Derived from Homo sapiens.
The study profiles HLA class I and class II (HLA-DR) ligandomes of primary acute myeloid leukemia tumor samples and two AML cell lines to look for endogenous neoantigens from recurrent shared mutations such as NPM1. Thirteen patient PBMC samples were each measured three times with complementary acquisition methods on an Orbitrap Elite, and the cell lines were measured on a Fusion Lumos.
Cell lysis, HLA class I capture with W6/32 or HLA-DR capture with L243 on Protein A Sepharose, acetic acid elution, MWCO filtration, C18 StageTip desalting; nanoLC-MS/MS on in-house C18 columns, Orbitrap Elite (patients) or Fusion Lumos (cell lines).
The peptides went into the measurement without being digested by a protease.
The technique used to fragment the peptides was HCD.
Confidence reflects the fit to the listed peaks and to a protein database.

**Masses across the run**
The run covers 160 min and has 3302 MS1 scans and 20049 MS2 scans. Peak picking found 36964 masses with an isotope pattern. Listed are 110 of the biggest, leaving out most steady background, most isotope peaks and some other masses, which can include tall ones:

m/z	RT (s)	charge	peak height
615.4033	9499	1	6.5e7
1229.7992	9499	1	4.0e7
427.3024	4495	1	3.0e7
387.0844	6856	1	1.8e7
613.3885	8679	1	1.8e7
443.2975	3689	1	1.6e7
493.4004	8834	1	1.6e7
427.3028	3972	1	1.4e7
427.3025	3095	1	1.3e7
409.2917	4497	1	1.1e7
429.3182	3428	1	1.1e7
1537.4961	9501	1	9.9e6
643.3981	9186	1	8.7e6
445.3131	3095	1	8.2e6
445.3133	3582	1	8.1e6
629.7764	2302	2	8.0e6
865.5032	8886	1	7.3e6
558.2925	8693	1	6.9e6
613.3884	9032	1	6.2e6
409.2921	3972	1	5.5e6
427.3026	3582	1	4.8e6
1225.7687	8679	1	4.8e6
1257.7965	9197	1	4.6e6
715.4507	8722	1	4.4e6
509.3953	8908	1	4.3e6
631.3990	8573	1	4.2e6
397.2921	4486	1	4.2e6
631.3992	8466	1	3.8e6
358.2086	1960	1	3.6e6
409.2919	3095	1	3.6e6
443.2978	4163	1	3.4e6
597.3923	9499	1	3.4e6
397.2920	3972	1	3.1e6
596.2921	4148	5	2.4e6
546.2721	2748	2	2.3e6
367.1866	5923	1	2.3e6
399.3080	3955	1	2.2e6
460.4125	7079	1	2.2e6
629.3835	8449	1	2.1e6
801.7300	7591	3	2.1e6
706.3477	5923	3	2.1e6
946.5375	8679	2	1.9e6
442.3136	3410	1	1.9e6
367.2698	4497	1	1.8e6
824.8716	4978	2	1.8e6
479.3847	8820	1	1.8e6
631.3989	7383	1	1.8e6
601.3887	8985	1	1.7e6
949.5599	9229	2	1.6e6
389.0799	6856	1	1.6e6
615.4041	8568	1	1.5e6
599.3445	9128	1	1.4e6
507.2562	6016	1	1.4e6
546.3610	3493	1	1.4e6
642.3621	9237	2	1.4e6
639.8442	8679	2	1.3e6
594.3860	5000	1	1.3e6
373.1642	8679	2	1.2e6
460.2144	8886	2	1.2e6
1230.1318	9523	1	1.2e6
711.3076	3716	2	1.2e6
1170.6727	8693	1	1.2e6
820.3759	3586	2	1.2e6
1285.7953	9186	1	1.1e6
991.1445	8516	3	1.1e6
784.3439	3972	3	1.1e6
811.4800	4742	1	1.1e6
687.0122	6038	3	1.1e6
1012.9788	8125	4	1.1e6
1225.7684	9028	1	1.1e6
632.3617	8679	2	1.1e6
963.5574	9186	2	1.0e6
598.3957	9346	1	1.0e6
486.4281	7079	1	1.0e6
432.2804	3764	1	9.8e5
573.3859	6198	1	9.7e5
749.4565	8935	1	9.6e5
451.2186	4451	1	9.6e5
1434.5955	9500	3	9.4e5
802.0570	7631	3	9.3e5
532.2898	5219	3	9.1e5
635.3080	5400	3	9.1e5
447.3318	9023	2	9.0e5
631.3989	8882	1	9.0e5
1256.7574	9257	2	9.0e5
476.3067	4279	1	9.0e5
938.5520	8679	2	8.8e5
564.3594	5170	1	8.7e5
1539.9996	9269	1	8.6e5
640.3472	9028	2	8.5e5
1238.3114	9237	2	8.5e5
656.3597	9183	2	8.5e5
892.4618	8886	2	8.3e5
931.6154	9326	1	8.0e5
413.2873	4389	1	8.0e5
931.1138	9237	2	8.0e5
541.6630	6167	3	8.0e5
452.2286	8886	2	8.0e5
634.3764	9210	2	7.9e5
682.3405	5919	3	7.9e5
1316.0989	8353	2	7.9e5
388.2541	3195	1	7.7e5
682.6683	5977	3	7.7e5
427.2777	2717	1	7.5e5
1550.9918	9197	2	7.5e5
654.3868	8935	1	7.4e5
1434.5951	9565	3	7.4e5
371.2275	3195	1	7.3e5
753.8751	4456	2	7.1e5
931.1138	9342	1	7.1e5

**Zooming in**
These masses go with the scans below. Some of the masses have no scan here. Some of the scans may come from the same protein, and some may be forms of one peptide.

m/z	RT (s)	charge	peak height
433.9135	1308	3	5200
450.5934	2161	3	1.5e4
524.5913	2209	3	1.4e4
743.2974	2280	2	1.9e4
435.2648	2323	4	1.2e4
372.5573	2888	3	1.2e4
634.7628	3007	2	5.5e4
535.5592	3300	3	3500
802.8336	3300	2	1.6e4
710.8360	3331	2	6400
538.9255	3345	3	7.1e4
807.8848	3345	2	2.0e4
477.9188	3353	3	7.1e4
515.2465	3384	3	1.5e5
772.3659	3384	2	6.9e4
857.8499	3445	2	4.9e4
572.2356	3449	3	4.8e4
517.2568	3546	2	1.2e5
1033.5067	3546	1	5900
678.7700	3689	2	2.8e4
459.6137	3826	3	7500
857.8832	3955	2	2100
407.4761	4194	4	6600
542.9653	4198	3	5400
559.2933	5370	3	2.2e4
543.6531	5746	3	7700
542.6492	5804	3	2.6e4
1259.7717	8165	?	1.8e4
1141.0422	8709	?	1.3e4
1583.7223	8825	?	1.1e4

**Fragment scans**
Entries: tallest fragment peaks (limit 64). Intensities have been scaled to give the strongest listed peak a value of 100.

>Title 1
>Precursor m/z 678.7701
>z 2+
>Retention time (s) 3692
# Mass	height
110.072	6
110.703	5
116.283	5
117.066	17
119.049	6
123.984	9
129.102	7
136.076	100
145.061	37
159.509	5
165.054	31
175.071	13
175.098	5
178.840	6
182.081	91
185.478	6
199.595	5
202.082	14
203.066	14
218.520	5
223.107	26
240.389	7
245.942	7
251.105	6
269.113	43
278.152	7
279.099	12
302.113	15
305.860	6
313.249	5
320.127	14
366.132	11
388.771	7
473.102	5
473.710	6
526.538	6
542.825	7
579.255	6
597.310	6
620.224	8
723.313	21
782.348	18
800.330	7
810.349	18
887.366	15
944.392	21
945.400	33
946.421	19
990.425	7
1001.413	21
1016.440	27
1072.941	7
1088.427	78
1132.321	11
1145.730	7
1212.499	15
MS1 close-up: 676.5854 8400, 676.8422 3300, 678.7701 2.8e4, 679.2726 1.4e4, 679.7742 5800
Ranked matches:
* SGGSYRDSYDSY (0.99)
Assignments: a2 at 117.07 | imm Y at 136.08 | b2 at 145.06 | internal DS-CO at 175.07 | y1 at 182.08 | b3 at 202.08 | internal DS at 203.07 | y2-H2O at 251.11 | y2 at 269.11 | internal YD at 279.10 | y3-H2O at 366.13 | b7 at 723.31 | b10 at 1088.43

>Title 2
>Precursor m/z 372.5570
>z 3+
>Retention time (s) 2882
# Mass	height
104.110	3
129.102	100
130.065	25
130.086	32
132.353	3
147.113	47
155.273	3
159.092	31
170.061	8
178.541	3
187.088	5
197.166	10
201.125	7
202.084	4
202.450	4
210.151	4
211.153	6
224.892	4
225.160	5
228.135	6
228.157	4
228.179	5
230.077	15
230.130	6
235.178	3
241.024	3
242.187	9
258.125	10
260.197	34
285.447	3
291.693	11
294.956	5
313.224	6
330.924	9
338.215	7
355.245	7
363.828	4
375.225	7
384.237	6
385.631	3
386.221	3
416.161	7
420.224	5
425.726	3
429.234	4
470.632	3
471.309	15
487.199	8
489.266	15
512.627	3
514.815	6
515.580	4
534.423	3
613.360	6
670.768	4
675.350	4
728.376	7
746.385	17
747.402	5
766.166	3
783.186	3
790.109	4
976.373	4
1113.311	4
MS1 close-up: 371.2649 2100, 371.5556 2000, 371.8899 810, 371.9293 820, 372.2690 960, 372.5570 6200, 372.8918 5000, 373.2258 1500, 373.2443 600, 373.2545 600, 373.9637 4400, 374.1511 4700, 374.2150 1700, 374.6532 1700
Ranked matches:
* KLKAWNDIK (0.99)
Assignments: y1-H2O at 129.10 | y1-NH3 at 130.09 | y1 at 147.11 | imm W at 159.09 | b2-NH3 at 225.16 | b2 at 242.19 | y2 at 260.20 | internal LKA at 313.22 | y3 at 375.23 | internal KAW at 386.22 | internal WND at 416.16 | b7-NH3²⁺ at 420.22 | y7-NH3²⁺ at 429.23 | y4 at 489.27 | y5 at 675.35 | y6-H2O at 728.38 | y6 at 746.39

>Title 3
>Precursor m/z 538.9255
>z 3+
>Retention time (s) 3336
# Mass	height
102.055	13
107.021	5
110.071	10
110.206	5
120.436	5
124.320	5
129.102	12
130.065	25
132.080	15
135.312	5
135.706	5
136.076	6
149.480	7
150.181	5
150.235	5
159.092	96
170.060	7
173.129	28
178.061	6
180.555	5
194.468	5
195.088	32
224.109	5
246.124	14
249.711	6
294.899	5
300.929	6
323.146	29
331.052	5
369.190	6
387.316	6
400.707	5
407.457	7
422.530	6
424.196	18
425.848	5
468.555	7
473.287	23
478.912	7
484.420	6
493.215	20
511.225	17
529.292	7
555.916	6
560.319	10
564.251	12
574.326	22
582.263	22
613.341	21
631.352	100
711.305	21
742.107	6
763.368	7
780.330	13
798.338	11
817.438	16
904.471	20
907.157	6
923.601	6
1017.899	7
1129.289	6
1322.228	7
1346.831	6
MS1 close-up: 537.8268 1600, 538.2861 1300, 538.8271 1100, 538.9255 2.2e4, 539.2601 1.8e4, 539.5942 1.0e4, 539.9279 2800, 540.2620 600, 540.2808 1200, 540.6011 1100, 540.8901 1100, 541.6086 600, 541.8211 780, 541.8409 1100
Ranked matches:
* GHQTSAESWGTGRAVA (0.99)
Assignments: imm E at 102.06 | imm H at 110.07 | imm W at 159.09 | b2 at 195.09 | b3 at 323.15 | y8-NH3²⁺ at 400.71 | b4 at 424.20 | y5 at 473.29 | b5-H2O at 493.22 | b5 at 511.23 | b6-H2O at 564.25 | y6 at 574.33 | b6 at 582.26 | y7-H2O at 613.34 | y7 at 631.35 | b7 at 711.31 | b15²⁺ at 763.37 | b8-H2O at 780.33 | b8 at 798.34 | y8 at 817.44 | y9 at 904.47

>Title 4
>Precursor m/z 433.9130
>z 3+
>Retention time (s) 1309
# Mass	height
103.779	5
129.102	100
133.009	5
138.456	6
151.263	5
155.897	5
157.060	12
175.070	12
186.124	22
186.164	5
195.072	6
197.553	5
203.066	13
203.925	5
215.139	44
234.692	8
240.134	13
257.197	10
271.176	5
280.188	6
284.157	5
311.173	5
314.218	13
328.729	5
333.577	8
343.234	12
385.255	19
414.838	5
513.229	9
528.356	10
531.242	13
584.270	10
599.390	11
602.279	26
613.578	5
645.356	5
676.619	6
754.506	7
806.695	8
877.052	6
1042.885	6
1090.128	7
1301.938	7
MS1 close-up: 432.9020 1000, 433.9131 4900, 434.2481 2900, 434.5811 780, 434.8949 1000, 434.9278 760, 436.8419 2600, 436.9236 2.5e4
Ranked matches:
* SDEKAAVAGKKPV (0.99)
Assignments: a2 at 175.07 | b2 at 203.07 | y2 at 215.14 | internal KAA at 271.18 | internal GKK at 314.22 | y3 at 343.23 | y8²⁺ at 385.26 | b5-H2O at 513.23 | y5 at 528.36 | b5 at 531.24 | b6-H2O at 584.27 | y6 at 599.39 | b6 at 602.28

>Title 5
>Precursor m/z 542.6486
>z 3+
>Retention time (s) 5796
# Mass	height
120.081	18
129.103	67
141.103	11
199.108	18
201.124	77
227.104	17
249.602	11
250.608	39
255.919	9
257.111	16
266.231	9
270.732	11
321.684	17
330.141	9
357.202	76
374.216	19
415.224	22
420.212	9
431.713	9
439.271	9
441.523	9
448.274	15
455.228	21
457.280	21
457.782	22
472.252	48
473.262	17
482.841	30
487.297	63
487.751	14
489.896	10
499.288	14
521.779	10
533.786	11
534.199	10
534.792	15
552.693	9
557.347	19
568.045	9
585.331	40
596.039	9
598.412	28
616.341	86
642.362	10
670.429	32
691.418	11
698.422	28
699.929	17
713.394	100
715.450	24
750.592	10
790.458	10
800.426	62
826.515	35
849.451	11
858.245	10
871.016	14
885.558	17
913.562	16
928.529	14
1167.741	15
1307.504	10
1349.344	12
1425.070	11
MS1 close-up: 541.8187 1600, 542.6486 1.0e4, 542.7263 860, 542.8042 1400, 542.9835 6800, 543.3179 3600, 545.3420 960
Ranked matches:
* DLSRILKSPEIQRA (0.99)
Assignments: internal PE-CO at 199.11 | a2 at 201.12 | internal PE at 227.10 | y6²⁺ at 357.20 | y3 at 374.22 | b8-H2O²⁺ at 448.27 | b4-NH3 at 455.23 | b8²⁺ at 457.28 | b8²⁺ isotope at 457.78 | b4 at 472.25 | y4 at 487.30 | b5 at 585.33 | y5 at 616.34 | a6 at 670.43 | b6 at 698.42 | y6 at 713.39 | y7 at 800.43 | b7 at 826.52 | y8 at 928.53

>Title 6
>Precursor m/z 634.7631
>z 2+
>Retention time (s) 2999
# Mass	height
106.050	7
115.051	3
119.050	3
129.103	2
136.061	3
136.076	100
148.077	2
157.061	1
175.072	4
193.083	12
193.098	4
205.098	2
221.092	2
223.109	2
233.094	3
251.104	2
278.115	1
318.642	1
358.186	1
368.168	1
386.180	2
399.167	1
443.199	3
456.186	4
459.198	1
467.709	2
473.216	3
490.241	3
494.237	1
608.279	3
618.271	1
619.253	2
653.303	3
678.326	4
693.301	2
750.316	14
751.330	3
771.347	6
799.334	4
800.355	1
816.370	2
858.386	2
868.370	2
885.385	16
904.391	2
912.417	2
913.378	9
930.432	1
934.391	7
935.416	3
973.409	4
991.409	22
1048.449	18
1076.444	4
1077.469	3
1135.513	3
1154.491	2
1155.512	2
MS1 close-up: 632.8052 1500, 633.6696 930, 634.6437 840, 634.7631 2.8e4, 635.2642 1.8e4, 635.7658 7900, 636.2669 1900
Ranked matches:
* GGYGGSRDYYSS (0.99)
Assignments: y1 at 106.05 | b2 at 115.05 | imm Y at 136.08 | y2-H2O at 175.07 | y2 at 193.08 | internal GY-CO at 193.10 | internal GY at 221.09 | internal YS-CO at 223.11 | internal YS-H2O at 233.09 | internal YS at 251.10 | b3 at 278.12 | internal GGSR at 358.19 | b7-NH3 at 618.27 | b8 at 750.32 | a9 at 885.39 | b9 at 913.38 | y8 at 934.39 | y9-H2O at 973.41 | y9 at 991.41 | a10 at 1048.45 | b10 at 1076.44 | y10 at 1154.49

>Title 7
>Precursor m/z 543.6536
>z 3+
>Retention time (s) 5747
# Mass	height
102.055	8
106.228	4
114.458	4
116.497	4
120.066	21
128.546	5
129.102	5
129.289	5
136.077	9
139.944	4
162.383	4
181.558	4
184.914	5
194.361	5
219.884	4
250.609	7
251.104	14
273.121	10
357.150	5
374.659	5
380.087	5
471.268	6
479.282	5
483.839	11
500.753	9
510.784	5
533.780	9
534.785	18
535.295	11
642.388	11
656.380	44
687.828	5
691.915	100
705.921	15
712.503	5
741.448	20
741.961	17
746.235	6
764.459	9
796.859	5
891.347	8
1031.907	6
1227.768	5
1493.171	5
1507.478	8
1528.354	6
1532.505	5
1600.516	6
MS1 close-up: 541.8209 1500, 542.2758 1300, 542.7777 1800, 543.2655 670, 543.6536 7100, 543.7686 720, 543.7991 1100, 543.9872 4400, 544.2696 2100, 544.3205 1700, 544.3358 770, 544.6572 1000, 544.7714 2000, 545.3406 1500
Ranked matches:
* TGNVSIRGRILSGVVT (0.90)
Assignments: y1-H2O at 102.06 | y1 at 120.07 | b3 at 273.12 | b9²⁺ at 471.27 | b13²⁺ at 656.38 | b14²⁺ at 705.92 | y15²⁺ at 764.46

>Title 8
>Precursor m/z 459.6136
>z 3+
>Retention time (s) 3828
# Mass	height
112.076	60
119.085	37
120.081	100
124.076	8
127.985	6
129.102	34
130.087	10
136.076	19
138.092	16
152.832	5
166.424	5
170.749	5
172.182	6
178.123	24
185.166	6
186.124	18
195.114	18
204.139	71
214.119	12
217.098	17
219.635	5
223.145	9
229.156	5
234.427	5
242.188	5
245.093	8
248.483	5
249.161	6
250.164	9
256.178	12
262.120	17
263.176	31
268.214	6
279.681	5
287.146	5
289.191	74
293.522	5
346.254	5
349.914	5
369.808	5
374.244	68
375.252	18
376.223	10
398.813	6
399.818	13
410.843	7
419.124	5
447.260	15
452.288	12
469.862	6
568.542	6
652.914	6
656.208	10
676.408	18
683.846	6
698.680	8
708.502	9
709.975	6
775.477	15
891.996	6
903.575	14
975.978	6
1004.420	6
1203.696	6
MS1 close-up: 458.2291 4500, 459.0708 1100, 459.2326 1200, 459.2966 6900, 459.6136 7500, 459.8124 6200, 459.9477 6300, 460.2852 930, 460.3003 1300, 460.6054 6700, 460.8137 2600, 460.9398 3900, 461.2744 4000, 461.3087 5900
Ranked matches:
* FNVLKVTKAAGTK (0.98)
Assignments: imm F at 120.08 | y1-H2O at 129.10 | y1-NH3 at 130.09 | b2-NH3 at 245.09 | b2 at 262.12 | y4 at 376.22 | y5 at 447.26 | y9²⁺ at 452.29 | y7 at 676.41 | y8 at 775.48 | y9 at 903.58

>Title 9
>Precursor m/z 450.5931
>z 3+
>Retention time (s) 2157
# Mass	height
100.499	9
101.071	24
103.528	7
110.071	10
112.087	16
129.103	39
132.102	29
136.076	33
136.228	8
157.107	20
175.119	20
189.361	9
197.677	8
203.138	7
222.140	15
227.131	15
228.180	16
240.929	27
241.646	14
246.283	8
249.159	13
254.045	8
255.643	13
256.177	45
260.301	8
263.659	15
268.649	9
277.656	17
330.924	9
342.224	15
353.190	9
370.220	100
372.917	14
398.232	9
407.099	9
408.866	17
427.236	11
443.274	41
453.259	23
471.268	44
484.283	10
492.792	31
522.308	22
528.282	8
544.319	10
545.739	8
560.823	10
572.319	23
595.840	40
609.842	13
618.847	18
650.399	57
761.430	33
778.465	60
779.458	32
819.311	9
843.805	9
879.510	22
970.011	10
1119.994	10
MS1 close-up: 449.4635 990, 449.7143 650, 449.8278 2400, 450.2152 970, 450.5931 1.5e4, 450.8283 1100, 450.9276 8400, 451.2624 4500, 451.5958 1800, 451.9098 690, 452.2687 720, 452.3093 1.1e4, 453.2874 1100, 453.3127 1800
Ranked matches:
* RVNTTQKRYAI (0.99)
Assignments: imm Q at 101.07 | imm R-NH3 at 112.09 | y1 at 132.10 | imm Y at 136.08 | y2 at 203.14 | b4-H2O²⁺ at 227.13 | a2 at 228.18 | b2 at 256.18 | b5-H2O²⁺ at 277.66 | a3 at 342.22 | b3-NH3 at 353.19 | b3 at 370.22 | a4 at 443.27 | b4-H2O at 453.26 | b4 at 471.27 | b8-NH3²⁺ at 484.28 | b8²⁺ at 492.79 | y4 at 522.31 | a5 at 544.32 | b5 at 572.32 | b10²⁺ at 609.84 | y5 at 650.40 | y6-NH3 at 761.43 | y6 at 778.47 | y7 at 879.51

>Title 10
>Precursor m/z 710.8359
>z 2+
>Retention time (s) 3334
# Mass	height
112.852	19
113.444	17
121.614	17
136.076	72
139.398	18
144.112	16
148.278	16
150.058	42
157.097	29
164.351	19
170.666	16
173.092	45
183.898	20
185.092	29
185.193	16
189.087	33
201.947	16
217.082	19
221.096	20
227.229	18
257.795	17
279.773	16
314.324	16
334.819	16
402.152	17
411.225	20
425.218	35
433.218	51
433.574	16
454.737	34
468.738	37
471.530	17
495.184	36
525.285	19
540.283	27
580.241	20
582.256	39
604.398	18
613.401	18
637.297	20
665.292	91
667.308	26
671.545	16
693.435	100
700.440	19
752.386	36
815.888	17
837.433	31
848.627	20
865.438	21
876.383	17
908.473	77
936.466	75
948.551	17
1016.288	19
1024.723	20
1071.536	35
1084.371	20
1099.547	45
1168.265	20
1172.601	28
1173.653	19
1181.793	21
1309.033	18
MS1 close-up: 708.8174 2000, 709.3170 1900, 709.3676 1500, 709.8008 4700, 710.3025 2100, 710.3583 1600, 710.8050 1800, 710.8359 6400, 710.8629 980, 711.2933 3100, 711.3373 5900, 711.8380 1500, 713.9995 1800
Ranked matches:
* SPQARPNNAYTAM (0.99)
Assignments: imm Y at 136.08 | y1 at 150.06 | a2 at 157.10 | b2 at 185.09 | y2 at 221.10 | b8²⁺ at 433.22 | b9²⁺ at 468.74 | b5 at 540.28 | y12²⁺ at 667.31 | a8 at 837.43 | b8 at 865.44 | a9 at 908.47 | b9 at 936.47 | a10 at 1071.54 | b10 at 1099.55

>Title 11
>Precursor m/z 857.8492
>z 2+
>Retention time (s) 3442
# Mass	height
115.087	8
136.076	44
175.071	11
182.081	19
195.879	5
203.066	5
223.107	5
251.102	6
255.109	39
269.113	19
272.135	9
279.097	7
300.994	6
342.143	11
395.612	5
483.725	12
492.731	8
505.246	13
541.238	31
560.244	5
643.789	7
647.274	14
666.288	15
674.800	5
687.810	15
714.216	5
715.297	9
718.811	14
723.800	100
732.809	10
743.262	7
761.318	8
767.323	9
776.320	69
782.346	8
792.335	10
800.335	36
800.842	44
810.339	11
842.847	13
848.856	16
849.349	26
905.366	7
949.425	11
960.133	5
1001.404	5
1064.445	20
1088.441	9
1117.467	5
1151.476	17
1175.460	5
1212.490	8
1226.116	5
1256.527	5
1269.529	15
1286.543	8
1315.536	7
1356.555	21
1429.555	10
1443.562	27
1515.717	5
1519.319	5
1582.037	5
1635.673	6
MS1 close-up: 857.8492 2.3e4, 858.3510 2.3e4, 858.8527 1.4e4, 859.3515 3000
Against scan 1, this peptide measures about 358.16 Da heavier. Shared peaks include scan 1's y1 and y2. Shifted by that mass: that scan's b3 to 560.24 (b6 here).
Ranked matches:
* DRSSGGSYRDSYDSY (0.99)
Assignments: imm Y at 136.08 | internal SS at 175.07 | y1 at 182.08 | internal DS at 203.07 | y2-H2O at 251.10 | b2-NH3 at 255.11 | y2 at 269.11 | b2 at 272.14 | internal YD at 279.10 | b3-NH3 at 342.14 | b9²⁺ at 483.73 | b10²⁺ at 541.24 | b6 at 560.24 | b7 at 647.27 | b12²⁺ at 666.29 | b13-NH3²⁺ at 715.30 | b13²⁺ at 723.80 | b14²⁺ at 767.32 | a8 at 782.35 | b8-H2O at 792.34 | y14²⁺ at 800.34 | y14²⁺ isotope at 800.84 | b8 at 810.34 | prec-H2O²⁺ at 848.86 | prec-NH3²⁺ at 849.35 | y7 at 905.37 | b9-NH3 at 949.43 | b10-NH3 at 1064.45 | b11-NH3 at 1151.48 | y10 at 1212.49 | y12 at 1356.56 | b13-NH3 at 1429.56 | y13 at 1443.56

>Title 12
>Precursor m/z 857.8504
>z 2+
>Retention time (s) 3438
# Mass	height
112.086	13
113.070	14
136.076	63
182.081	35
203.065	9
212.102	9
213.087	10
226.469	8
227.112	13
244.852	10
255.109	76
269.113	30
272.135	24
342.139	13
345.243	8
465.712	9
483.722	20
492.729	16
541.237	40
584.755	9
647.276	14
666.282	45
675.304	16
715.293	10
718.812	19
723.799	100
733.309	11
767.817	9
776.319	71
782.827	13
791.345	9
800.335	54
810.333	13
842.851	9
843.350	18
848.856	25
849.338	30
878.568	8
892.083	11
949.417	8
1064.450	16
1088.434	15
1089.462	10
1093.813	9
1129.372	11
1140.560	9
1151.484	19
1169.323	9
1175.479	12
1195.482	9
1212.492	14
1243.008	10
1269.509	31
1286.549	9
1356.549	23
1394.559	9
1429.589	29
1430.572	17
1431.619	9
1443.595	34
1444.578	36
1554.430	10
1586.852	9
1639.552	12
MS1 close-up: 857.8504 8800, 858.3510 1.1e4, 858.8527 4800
Same precursor as scan 11 and at about the same time. Shared peaks include scan 11's b10²⁺, b12²⁺, b13²⁺, y1, y2, y10, y12 and y14²⁺.
Ranked matches:
* DRSSGGSYRDSYDSY (0.99)
Assignments: imm R-NH3 at 112.09 | imm Y at 136.08 | y1 at 182.08 | internal DS at 203.07 | b2-NH3 at 255.11 | y2 at 269.11 | b2 at 272.14 | b3-NH3 at 342.14 | b9²⁺ at 483.72 | b10²⁺ at 541.24 | b11²⁺ at 584.76 | b7 at 647.28 | b12²⁺ at 666.28 | b13-NH3²⁺ at 715.29 | b13²⁺ at 723.80 | y14-H2O²⁺ at 791.35 | y14²⁺ at 800.34 | b8 at 810.33 | prec-H2O²⁺ at 848.86 | prec-NH3²⁺ at 849.34 | b9-NH3 at 949.42 | b10-NH3 at 1064.45 | b11-NH3 at 1151.48 | y10 at 1212.49 | y11 at 1269.51 | y12 at 1356.55 | b13-NH3 at 1429.59

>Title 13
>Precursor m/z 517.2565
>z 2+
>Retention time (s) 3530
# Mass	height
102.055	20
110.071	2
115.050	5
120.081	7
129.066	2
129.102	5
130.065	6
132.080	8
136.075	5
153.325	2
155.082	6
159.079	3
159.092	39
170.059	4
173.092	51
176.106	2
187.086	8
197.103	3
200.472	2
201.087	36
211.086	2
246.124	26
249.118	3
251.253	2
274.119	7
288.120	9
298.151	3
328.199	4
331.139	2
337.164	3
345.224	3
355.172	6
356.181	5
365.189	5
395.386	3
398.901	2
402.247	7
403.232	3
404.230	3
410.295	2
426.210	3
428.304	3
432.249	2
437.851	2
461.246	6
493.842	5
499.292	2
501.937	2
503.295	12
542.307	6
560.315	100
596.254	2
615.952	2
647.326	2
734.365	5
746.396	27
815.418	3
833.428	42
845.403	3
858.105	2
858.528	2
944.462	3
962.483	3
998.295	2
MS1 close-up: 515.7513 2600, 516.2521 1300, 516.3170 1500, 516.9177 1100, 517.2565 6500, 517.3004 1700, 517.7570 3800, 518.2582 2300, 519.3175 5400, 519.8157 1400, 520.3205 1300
Ranked matches:
* AESWGTGRAV (0.99)
Assignments: imm E at 102.06 | imm W at 159.09 | a2 at 173.09 | b2 at 201.09 | internal SW-CO at 246.12 | internal SW at 274.12 | b3 at 288.12 | y3-NH3 at 328.20 | internal SWG at 331.14 | y3 at 345.22 | y7-NH3²⁺ at 365.19 | y4 at 402.25 | y5 at 503.30 | y6-H2O at 542.31 | y6 at 560.32 | y7 at 746.40 | y8-H2O at 815.42 | y8 at 833.43 | y9-H2O at 944.46

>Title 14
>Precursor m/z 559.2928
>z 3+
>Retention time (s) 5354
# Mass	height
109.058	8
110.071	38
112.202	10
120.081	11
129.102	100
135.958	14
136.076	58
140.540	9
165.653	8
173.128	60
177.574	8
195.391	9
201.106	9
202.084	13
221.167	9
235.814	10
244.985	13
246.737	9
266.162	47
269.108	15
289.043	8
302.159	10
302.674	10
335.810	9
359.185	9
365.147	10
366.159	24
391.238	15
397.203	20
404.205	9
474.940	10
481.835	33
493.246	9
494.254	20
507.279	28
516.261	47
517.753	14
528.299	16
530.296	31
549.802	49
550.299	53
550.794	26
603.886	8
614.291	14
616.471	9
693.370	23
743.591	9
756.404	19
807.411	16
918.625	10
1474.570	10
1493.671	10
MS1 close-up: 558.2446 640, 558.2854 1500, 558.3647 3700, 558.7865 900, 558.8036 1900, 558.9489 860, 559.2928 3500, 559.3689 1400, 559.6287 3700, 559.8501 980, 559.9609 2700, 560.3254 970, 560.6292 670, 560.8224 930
Ranked matches:
* SLKSNYNLPMHKMI (0.90)
Assignments: imm H at 110.07 | imm Y at 136.08 | a2 at 173.13 | internal SNY at 365.15 | internal PMH at 366.16 | y3 at 391.24 | internal MHK at 397.20 | b7²⁺ at 404.21 | internal KSNY at 493.25 | internal PMHK at 494.25 | y4 at 528.30 | b5 at 530.30 | b6 at 693.37 | y6 at 756.40 | b7 at 807.41

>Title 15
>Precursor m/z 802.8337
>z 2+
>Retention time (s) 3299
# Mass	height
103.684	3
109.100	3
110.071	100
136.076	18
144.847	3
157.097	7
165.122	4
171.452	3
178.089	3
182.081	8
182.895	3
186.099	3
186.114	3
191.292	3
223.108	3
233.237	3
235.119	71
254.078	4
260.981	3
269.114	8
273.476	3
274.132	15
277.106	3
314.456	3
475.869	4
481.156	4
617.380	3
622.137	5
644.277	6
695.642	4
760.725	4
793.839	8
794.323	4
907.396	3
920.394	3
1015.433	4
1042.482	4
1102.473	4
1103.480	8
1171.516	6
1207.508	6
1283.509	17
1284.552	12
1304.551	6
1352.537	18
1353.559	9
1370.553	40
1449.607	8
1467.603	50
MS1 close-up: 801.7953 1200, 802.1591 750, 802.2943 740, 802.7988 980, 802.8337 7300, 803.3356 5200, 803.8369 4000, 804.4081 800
Ranked matches:
* HPSGGSYRDSYESY (0.90)
Assignments: imm H at 110.07 | imm Y at 136.08 | y1 at 182.08 | b2 at 235.12 | y2 at 269.11 | prec-NH3²⁺ at 794.32 | b11 at 1207.51 | y11 at 1283.51 | y12-H2O at 1352.54 | y12 at 1370.55 | y13 at 1467.60

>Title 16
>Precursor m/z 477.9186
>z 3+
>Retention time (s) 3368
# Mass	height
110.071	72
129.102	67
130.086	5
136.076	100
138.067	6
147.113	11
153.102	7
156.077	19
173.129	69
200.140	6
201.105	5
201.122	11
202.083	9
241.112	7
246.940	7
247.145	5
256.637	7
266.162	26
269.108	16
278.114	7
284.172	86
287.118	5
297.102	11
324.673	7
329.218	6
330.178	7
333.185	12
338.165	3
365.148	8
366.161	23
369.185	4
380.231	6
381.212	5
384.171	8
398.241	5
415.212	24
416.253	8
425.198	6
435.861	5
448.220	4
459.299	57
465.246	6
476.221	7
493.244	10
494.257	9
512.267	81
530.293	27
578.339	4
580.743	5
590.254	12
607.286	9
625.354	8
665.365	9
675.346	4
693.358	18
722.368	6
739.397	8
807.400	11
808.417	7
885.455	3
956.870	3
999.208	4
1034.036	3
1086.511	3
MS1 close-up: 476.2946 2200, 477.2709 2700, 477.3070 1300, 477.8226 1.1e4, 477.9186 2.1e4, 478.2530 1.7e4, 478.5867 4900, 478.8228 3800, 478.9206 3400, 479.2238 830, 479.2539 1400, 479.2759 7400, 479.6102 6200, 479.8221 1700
Against scan 14, this peptide measures about 244.12 Da lighter. Shared peaks include that scan's b5, b6 and b7. Shifted by that mass: that scan's y3 to 147.11 (y1 here), y4 to 284.17 (y2 here).
Ranked matches:
* SLKSNYNLPMHK (0.99)
Assignments: imm H at 110.07 | y1-H2O at 129.10 | y1-NH3 at 130.09 | imm Y at 136.08 | y1 at 147.11 | a2 at 173.13 | b2 at 201.12 | internal SN at 202.08 | internal MH-CO at 241.11 | y4²⁺ at 256.64 | y2-H2O at 266.16 | internal MH at 269.11 | internal NY at 278.11 | y2 at 284.17 | b3 at 329.22 | internal KSN at 330.18 | internal SNY at 365.15 | internal PMH at 366.16 | b4-H2O at 398.24 | y3 at 415.21 | b4 at 416.25 | internal KSNY at 493.24 | y4-H2O at 494.26 | y4 at 512.27 | b5 at 530.29 | y5 at 625.35 | a6 at 665.37 | b6-H2O at 675.35 | b6 at 693.36 | y6-NH3 at 722.37 | y6 at 739.40 | b7 at 807.40 | y9-NH3 at 1086.51

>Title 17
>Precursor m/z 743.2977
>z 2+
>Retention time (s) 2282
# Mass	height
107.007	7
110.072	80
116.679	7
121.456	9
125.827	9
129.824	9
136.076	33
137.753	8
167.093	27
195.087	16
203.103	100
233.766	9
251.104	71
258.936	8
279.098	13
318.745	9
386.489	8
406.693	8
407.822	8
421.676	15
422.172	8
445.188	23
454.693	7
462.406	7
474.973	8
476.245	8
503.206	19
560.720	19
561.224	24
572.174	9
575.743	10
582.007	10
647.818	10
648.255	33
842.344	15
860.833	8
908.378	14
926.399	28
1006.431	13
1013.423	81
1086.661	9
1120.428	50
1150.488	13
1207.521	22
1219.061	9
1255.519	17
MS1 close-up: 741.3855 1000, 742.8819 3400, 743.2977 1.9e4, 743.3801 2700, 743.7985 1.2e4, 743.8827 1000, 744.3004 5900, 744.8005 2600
Ranked matches:
* DYGHSSSRDDYPS (0.99)
Assignments: imm H at 110.07 | imm Y at 136.08 | internal GH-CO at 167.09 | internal GH at 195.09 | y2 at 203.10 | a2 at 251.10 | b2 at 279.10 | internal YGHS at 445.19 | y8-H2O²⁺ at 454.69 | b9²⁺ at 503.21 | b10²⁺ at 560.72 | b10²⁺ isotope at 561.22 | y10²⁺ at 575.74 | y8-H2O at 908.38 | y8 at 926.40 | y9 at 1013.42 | b10 at 1120.43 | y10 at 1150.49 | y11 at 1207.52

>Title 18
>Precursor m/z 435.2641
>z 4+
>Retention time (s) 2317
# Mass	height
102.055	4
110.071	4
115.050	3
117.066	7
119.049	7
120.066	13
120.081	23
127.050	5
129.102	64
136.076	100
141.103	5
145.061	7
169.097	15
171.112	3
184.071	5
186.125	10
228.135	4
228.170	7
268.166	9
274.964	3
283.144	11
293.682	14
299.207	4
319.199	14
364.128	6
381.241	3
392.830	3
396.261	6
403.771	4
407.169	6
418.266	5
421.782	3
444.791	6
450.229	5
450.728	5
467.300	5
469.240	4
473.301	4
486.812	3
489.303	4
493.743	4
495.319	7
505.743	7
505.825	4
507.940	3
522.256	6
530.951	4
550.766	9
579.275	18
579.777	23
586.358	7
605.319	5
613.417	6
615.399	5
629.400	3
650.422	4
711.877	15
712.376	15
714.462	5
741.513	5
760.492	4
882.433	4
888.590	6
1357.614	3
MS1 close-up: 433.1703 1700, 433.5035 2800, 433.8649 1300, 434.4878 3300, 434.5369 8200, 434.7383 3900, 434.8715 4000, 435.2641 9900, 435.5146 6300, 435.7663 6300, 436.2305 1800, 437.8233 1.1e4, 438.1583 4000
Ranked matches:
* YFKLRSKKTPAVKAT (0.99)
Assignments: y1-H2O at 102.06 | y1 at 120.07 | imm F at 120.08 | imm Y at 136.08 | internal PAV at 268.17 | a2 at 283.14 | y6²⁺ at 293.68 | internal AVK at 299.21 | y3 at 319.20 | internal PAVK at 396.26 | y4 at 418.27 | internal PAVKA at 467.30 | y5 at 489.30 | y6 at 586.36 | y12²⁺ at 650.42 | y13²⁺ at 714.46

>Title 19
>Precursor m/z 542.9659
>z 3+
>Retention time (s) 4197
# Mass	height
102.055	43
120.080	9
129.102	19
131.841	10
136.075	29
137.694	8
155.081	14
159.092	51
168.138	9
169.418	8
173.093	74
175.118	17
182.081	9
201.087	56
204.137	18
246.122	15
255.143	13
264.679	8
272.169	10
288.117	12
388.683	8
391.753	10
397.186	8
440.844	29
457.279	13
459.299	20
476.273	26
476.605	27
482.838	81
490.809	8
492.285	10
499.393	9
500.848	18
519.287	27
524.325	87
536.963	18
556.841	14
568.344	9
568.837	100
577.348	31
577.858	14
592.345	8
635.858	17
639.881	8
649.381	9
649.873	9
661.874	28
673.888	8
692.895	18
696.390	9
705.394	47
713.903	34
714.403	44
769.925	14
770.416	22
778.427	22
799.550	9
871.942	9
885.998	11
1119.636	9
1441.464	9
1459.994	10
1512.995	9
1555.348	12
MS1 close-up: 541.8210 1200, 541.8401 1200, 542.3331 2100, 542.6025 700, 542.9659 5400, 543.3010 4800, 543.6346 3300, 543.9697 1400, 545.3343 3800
Ranked matches:
* AESWGTGRAVARIPR (0.99)
Assignments: imm E at 102.06 | imm W at 159.09 | a2 at 173.09 | y1 at 175.12 | b2 at 201.09 | y2-NH3 at 255.14 | y2 at 272.17 | b3 at 288.12 | y7²⁺ at 391.75 | y13³⁺ at 476.27 | y13³⁺ isotope at 476.61 | y14³⁺ at 519.29 | y4-NH3 at 524.33 | prec-H2O³⁺ at 536.96 | y11-H2O²⁺ at 568.34 | y11-NH3²⁺ at 568.84 | y11²⁺ at 577.35 | y12-NH3²⁺ at 661.87 | y13-NH3²⁺ at 705.39 | y13²⁺ at 713.90 | y13²⁺ isotope at 714.40 | y14²⁺ at 778.43

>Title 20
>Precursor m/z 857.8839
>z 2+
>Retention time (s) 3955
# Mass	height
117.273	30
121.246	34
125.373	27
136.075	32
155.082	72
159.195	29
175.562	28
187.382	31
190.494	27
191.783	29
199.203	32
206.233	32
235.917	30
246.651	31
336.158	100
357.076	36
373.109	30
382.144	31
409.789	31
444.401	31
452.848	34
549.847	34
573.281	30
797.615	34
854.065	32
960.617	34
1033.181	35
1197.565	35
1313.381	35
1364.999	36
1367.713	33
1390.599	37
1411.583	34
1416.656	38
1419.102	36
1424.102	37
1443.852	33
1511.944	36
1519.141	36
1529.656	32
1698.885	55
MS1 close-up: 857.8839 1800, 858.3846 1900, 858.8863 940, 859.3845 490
Ranked matches: none found

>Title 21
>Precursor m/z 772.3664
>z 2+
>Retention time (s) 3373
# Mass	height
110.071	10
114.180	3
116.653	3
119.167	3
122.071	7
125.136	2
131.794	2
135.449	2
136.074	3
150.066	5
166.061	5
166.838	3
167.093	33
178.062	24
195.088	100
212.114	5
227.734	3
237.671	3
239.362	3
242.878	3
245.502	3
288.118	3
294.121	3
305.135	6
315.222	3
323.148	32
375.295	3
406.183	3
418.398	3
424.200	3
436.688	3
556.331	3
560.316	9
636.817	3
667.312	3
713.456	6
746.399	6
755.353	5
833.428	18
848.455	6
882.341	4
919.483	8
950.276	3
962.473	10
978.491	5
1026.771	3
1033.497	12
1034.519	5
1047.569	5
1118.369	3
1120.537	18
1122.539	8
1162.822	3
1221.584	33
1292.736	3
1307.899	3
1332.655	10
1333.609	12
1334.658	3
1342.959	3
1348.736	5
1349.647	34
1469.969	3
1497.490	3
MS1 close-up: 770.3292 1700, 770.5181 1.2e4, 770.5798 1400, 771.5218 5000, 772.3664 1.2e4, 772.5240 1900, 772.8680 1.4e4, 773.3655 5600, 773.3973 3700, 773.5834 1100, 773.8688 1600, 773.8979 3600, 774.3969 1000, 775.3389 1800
Relative to scan 3, the neutral mass is about 71.04 Da lighter. Shared peaks include that scan's b2, b3 and b4. Moved by the same mass: scan 3's y7 to 560.32 (y6 here), y8 to 746.40 (y7 here), y9 to 833.43 (y8 here).
Ranked matches:
* GHQTSAESWGTGRAV (0.99)
Assignments: imm H at 110.07 | a2 at 167.09 | b2 at 195.09 | internal SAE at 288.12 | b3-H2O at 305.14 | b3 at 323.15 | b4-H2O at 406.18 | b4 at 424.20 | y6 at 560.32 | y7 at 746.40 | y8 at 833.43 | y9 at 962.47 | y10 at 1033.50 | y11 at 1120.54 | y12 at 1221.58 | y13 at 1349.65

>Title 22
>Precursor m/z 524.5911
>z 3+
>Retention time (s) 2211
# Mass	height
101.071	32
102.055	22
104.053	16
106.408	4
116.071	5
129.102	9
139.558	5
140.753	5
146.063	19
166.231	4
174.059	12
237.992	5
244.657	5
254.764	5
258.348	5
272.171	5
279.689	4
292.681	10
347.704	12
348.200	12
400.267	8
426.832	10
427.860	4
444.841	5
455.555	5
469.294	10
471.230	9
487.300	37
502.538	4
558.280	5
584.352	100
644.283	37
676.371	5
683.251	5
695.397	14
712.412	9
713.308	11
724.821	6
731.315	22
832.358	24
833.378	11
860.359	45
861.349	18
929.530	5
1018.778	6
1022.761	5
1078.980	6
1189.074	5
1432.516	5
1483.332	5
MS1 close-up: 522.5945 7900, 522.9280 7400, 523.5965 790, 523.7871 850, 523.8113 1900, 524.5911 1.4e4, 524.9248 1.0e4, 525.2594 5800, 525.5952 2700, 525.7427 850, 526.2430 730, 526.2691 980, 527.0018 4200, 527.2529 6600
Ranked matches:
* [Acetyl]-MQRADSEQPSKRP (0.99)
Assignments: imm Q at 101.07 | imm E at 102.06 | imm M at 104.05 | y1 at 116.07 | a1 at 146.06 | b1 at 174.06 | y2 at 272.17 | y5²⁺ at 292.68 | y6-H2O²⁺ at 347.70 | y6-NH3²⁺ at 348.20 | y3 at 400.27 | y4-H2O at 469.29 | internal QRAD at 471.23 | y4 at 487.30 | y5 at 584.35 | b5 at 644.28 | y6 at 712.41 | b6-H2O at 713.31 | b6 at 731.32 | a7 at 832.36 | b7 at 860.36

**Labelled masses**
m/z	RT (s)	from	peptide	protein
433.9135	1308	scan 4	SDEKAAVAGKKPV	RPL4
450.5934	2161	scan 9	RVNTTQKRYAI	RPL4
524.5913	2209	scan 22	[Acetyl]-MQRADSEQPSKRP	SAMHD1
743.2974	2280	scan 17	DYGHSSSRDDYPS	RBMX (or a close relative)
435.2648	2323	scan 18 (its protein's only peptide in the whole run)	YFKLRSKKTPAVKAT	ATP5MK (rests on one peptide)
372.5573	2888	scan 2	KLKAWNDIK	RPL4
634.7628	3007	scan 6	GGYGGSRDYYSS	CIRBP
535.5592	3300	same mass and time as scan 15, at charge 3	HPSGGSYRDSYESY	RBMX (or a close relative)
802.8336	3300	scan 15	HPSGGSYRDSYESY	RBMX (or a close relative)
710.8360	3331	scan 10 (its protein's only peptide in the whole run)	SPQARPNNAYTAM	YTHDF2 (rests on one peptide)
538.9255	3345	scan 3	GHQTSAESWGTGRAVA	RPL4
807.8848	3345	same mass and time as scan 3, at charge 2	GHQTSAESWGTGRAVA	RPL4
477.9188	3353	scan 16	SLKSNYNLPMHK	RPL4
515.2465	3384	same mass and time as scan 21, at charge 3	GHQTSAESWGTGRAV	RPL4
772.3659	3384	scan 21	GHQTSAESWGTGRAV	RPL4
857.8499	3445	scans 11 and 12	DRSSGGSYRDSYDSY	CIRBP
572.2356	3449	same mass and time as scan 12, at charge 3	DRSSGGSYRDSYDSY	CIRBP
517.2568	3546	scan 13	AESWGTGRAV	RPL4
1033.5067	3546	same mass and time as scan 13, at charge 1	AESWGTGRAV	RPL4
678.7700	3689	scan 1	SGGSYRDSYDSY	CIRBP
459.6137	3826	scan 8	FNVLKVTKAAGTK	RPS11
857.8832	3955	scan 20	unlabelled	-
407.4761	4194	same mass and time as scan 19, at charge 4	AESWGTGRAVARIPR	RPL4
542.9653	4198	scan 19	AESWGTGRAVARIPR	RPL4
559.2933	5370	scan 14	SLKSNYNLPMHKMI	RPL4
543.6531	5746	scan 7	TGNVSIRGRILSGVVT	RPS11
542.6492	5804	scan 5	DLSRILKSPEIQRA	RPL4
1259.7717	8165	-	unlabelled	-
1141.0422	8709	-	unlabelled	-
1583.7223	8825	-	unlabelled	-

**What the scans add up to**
- Scans 1, 6, 11 and 12: 3 peptides of Cold-inducible RNA-binding protein (CIRBP, Q14011). These scans cover residues 133-144 and 153-167 of its 172 residues.
- Scans 2, 3, 4, 5, 9, 13, 14, 16, 19 and 21: 10 peptides of Large ribosomal subunit protein uL4 (RPL4, P36578). These scans cover residues 59-78, 114-124, 173-181, 272-285, 288-301 and 365-377 of its 427 residues.
- Scans 7 and 8: 2 peptides of Small ribosomal subunit protein uS17 (RPS11, P62280). These scans cover residues 63-78 and 140-152 of its 158 residues.
- Scans 15 and 17: 2 peptides of RNA-binding motif protein, X chromosome (RBMX, P38159). These scans cover residues 245-257 and 275-288 of its 391 residues. Each could also come from a close relative.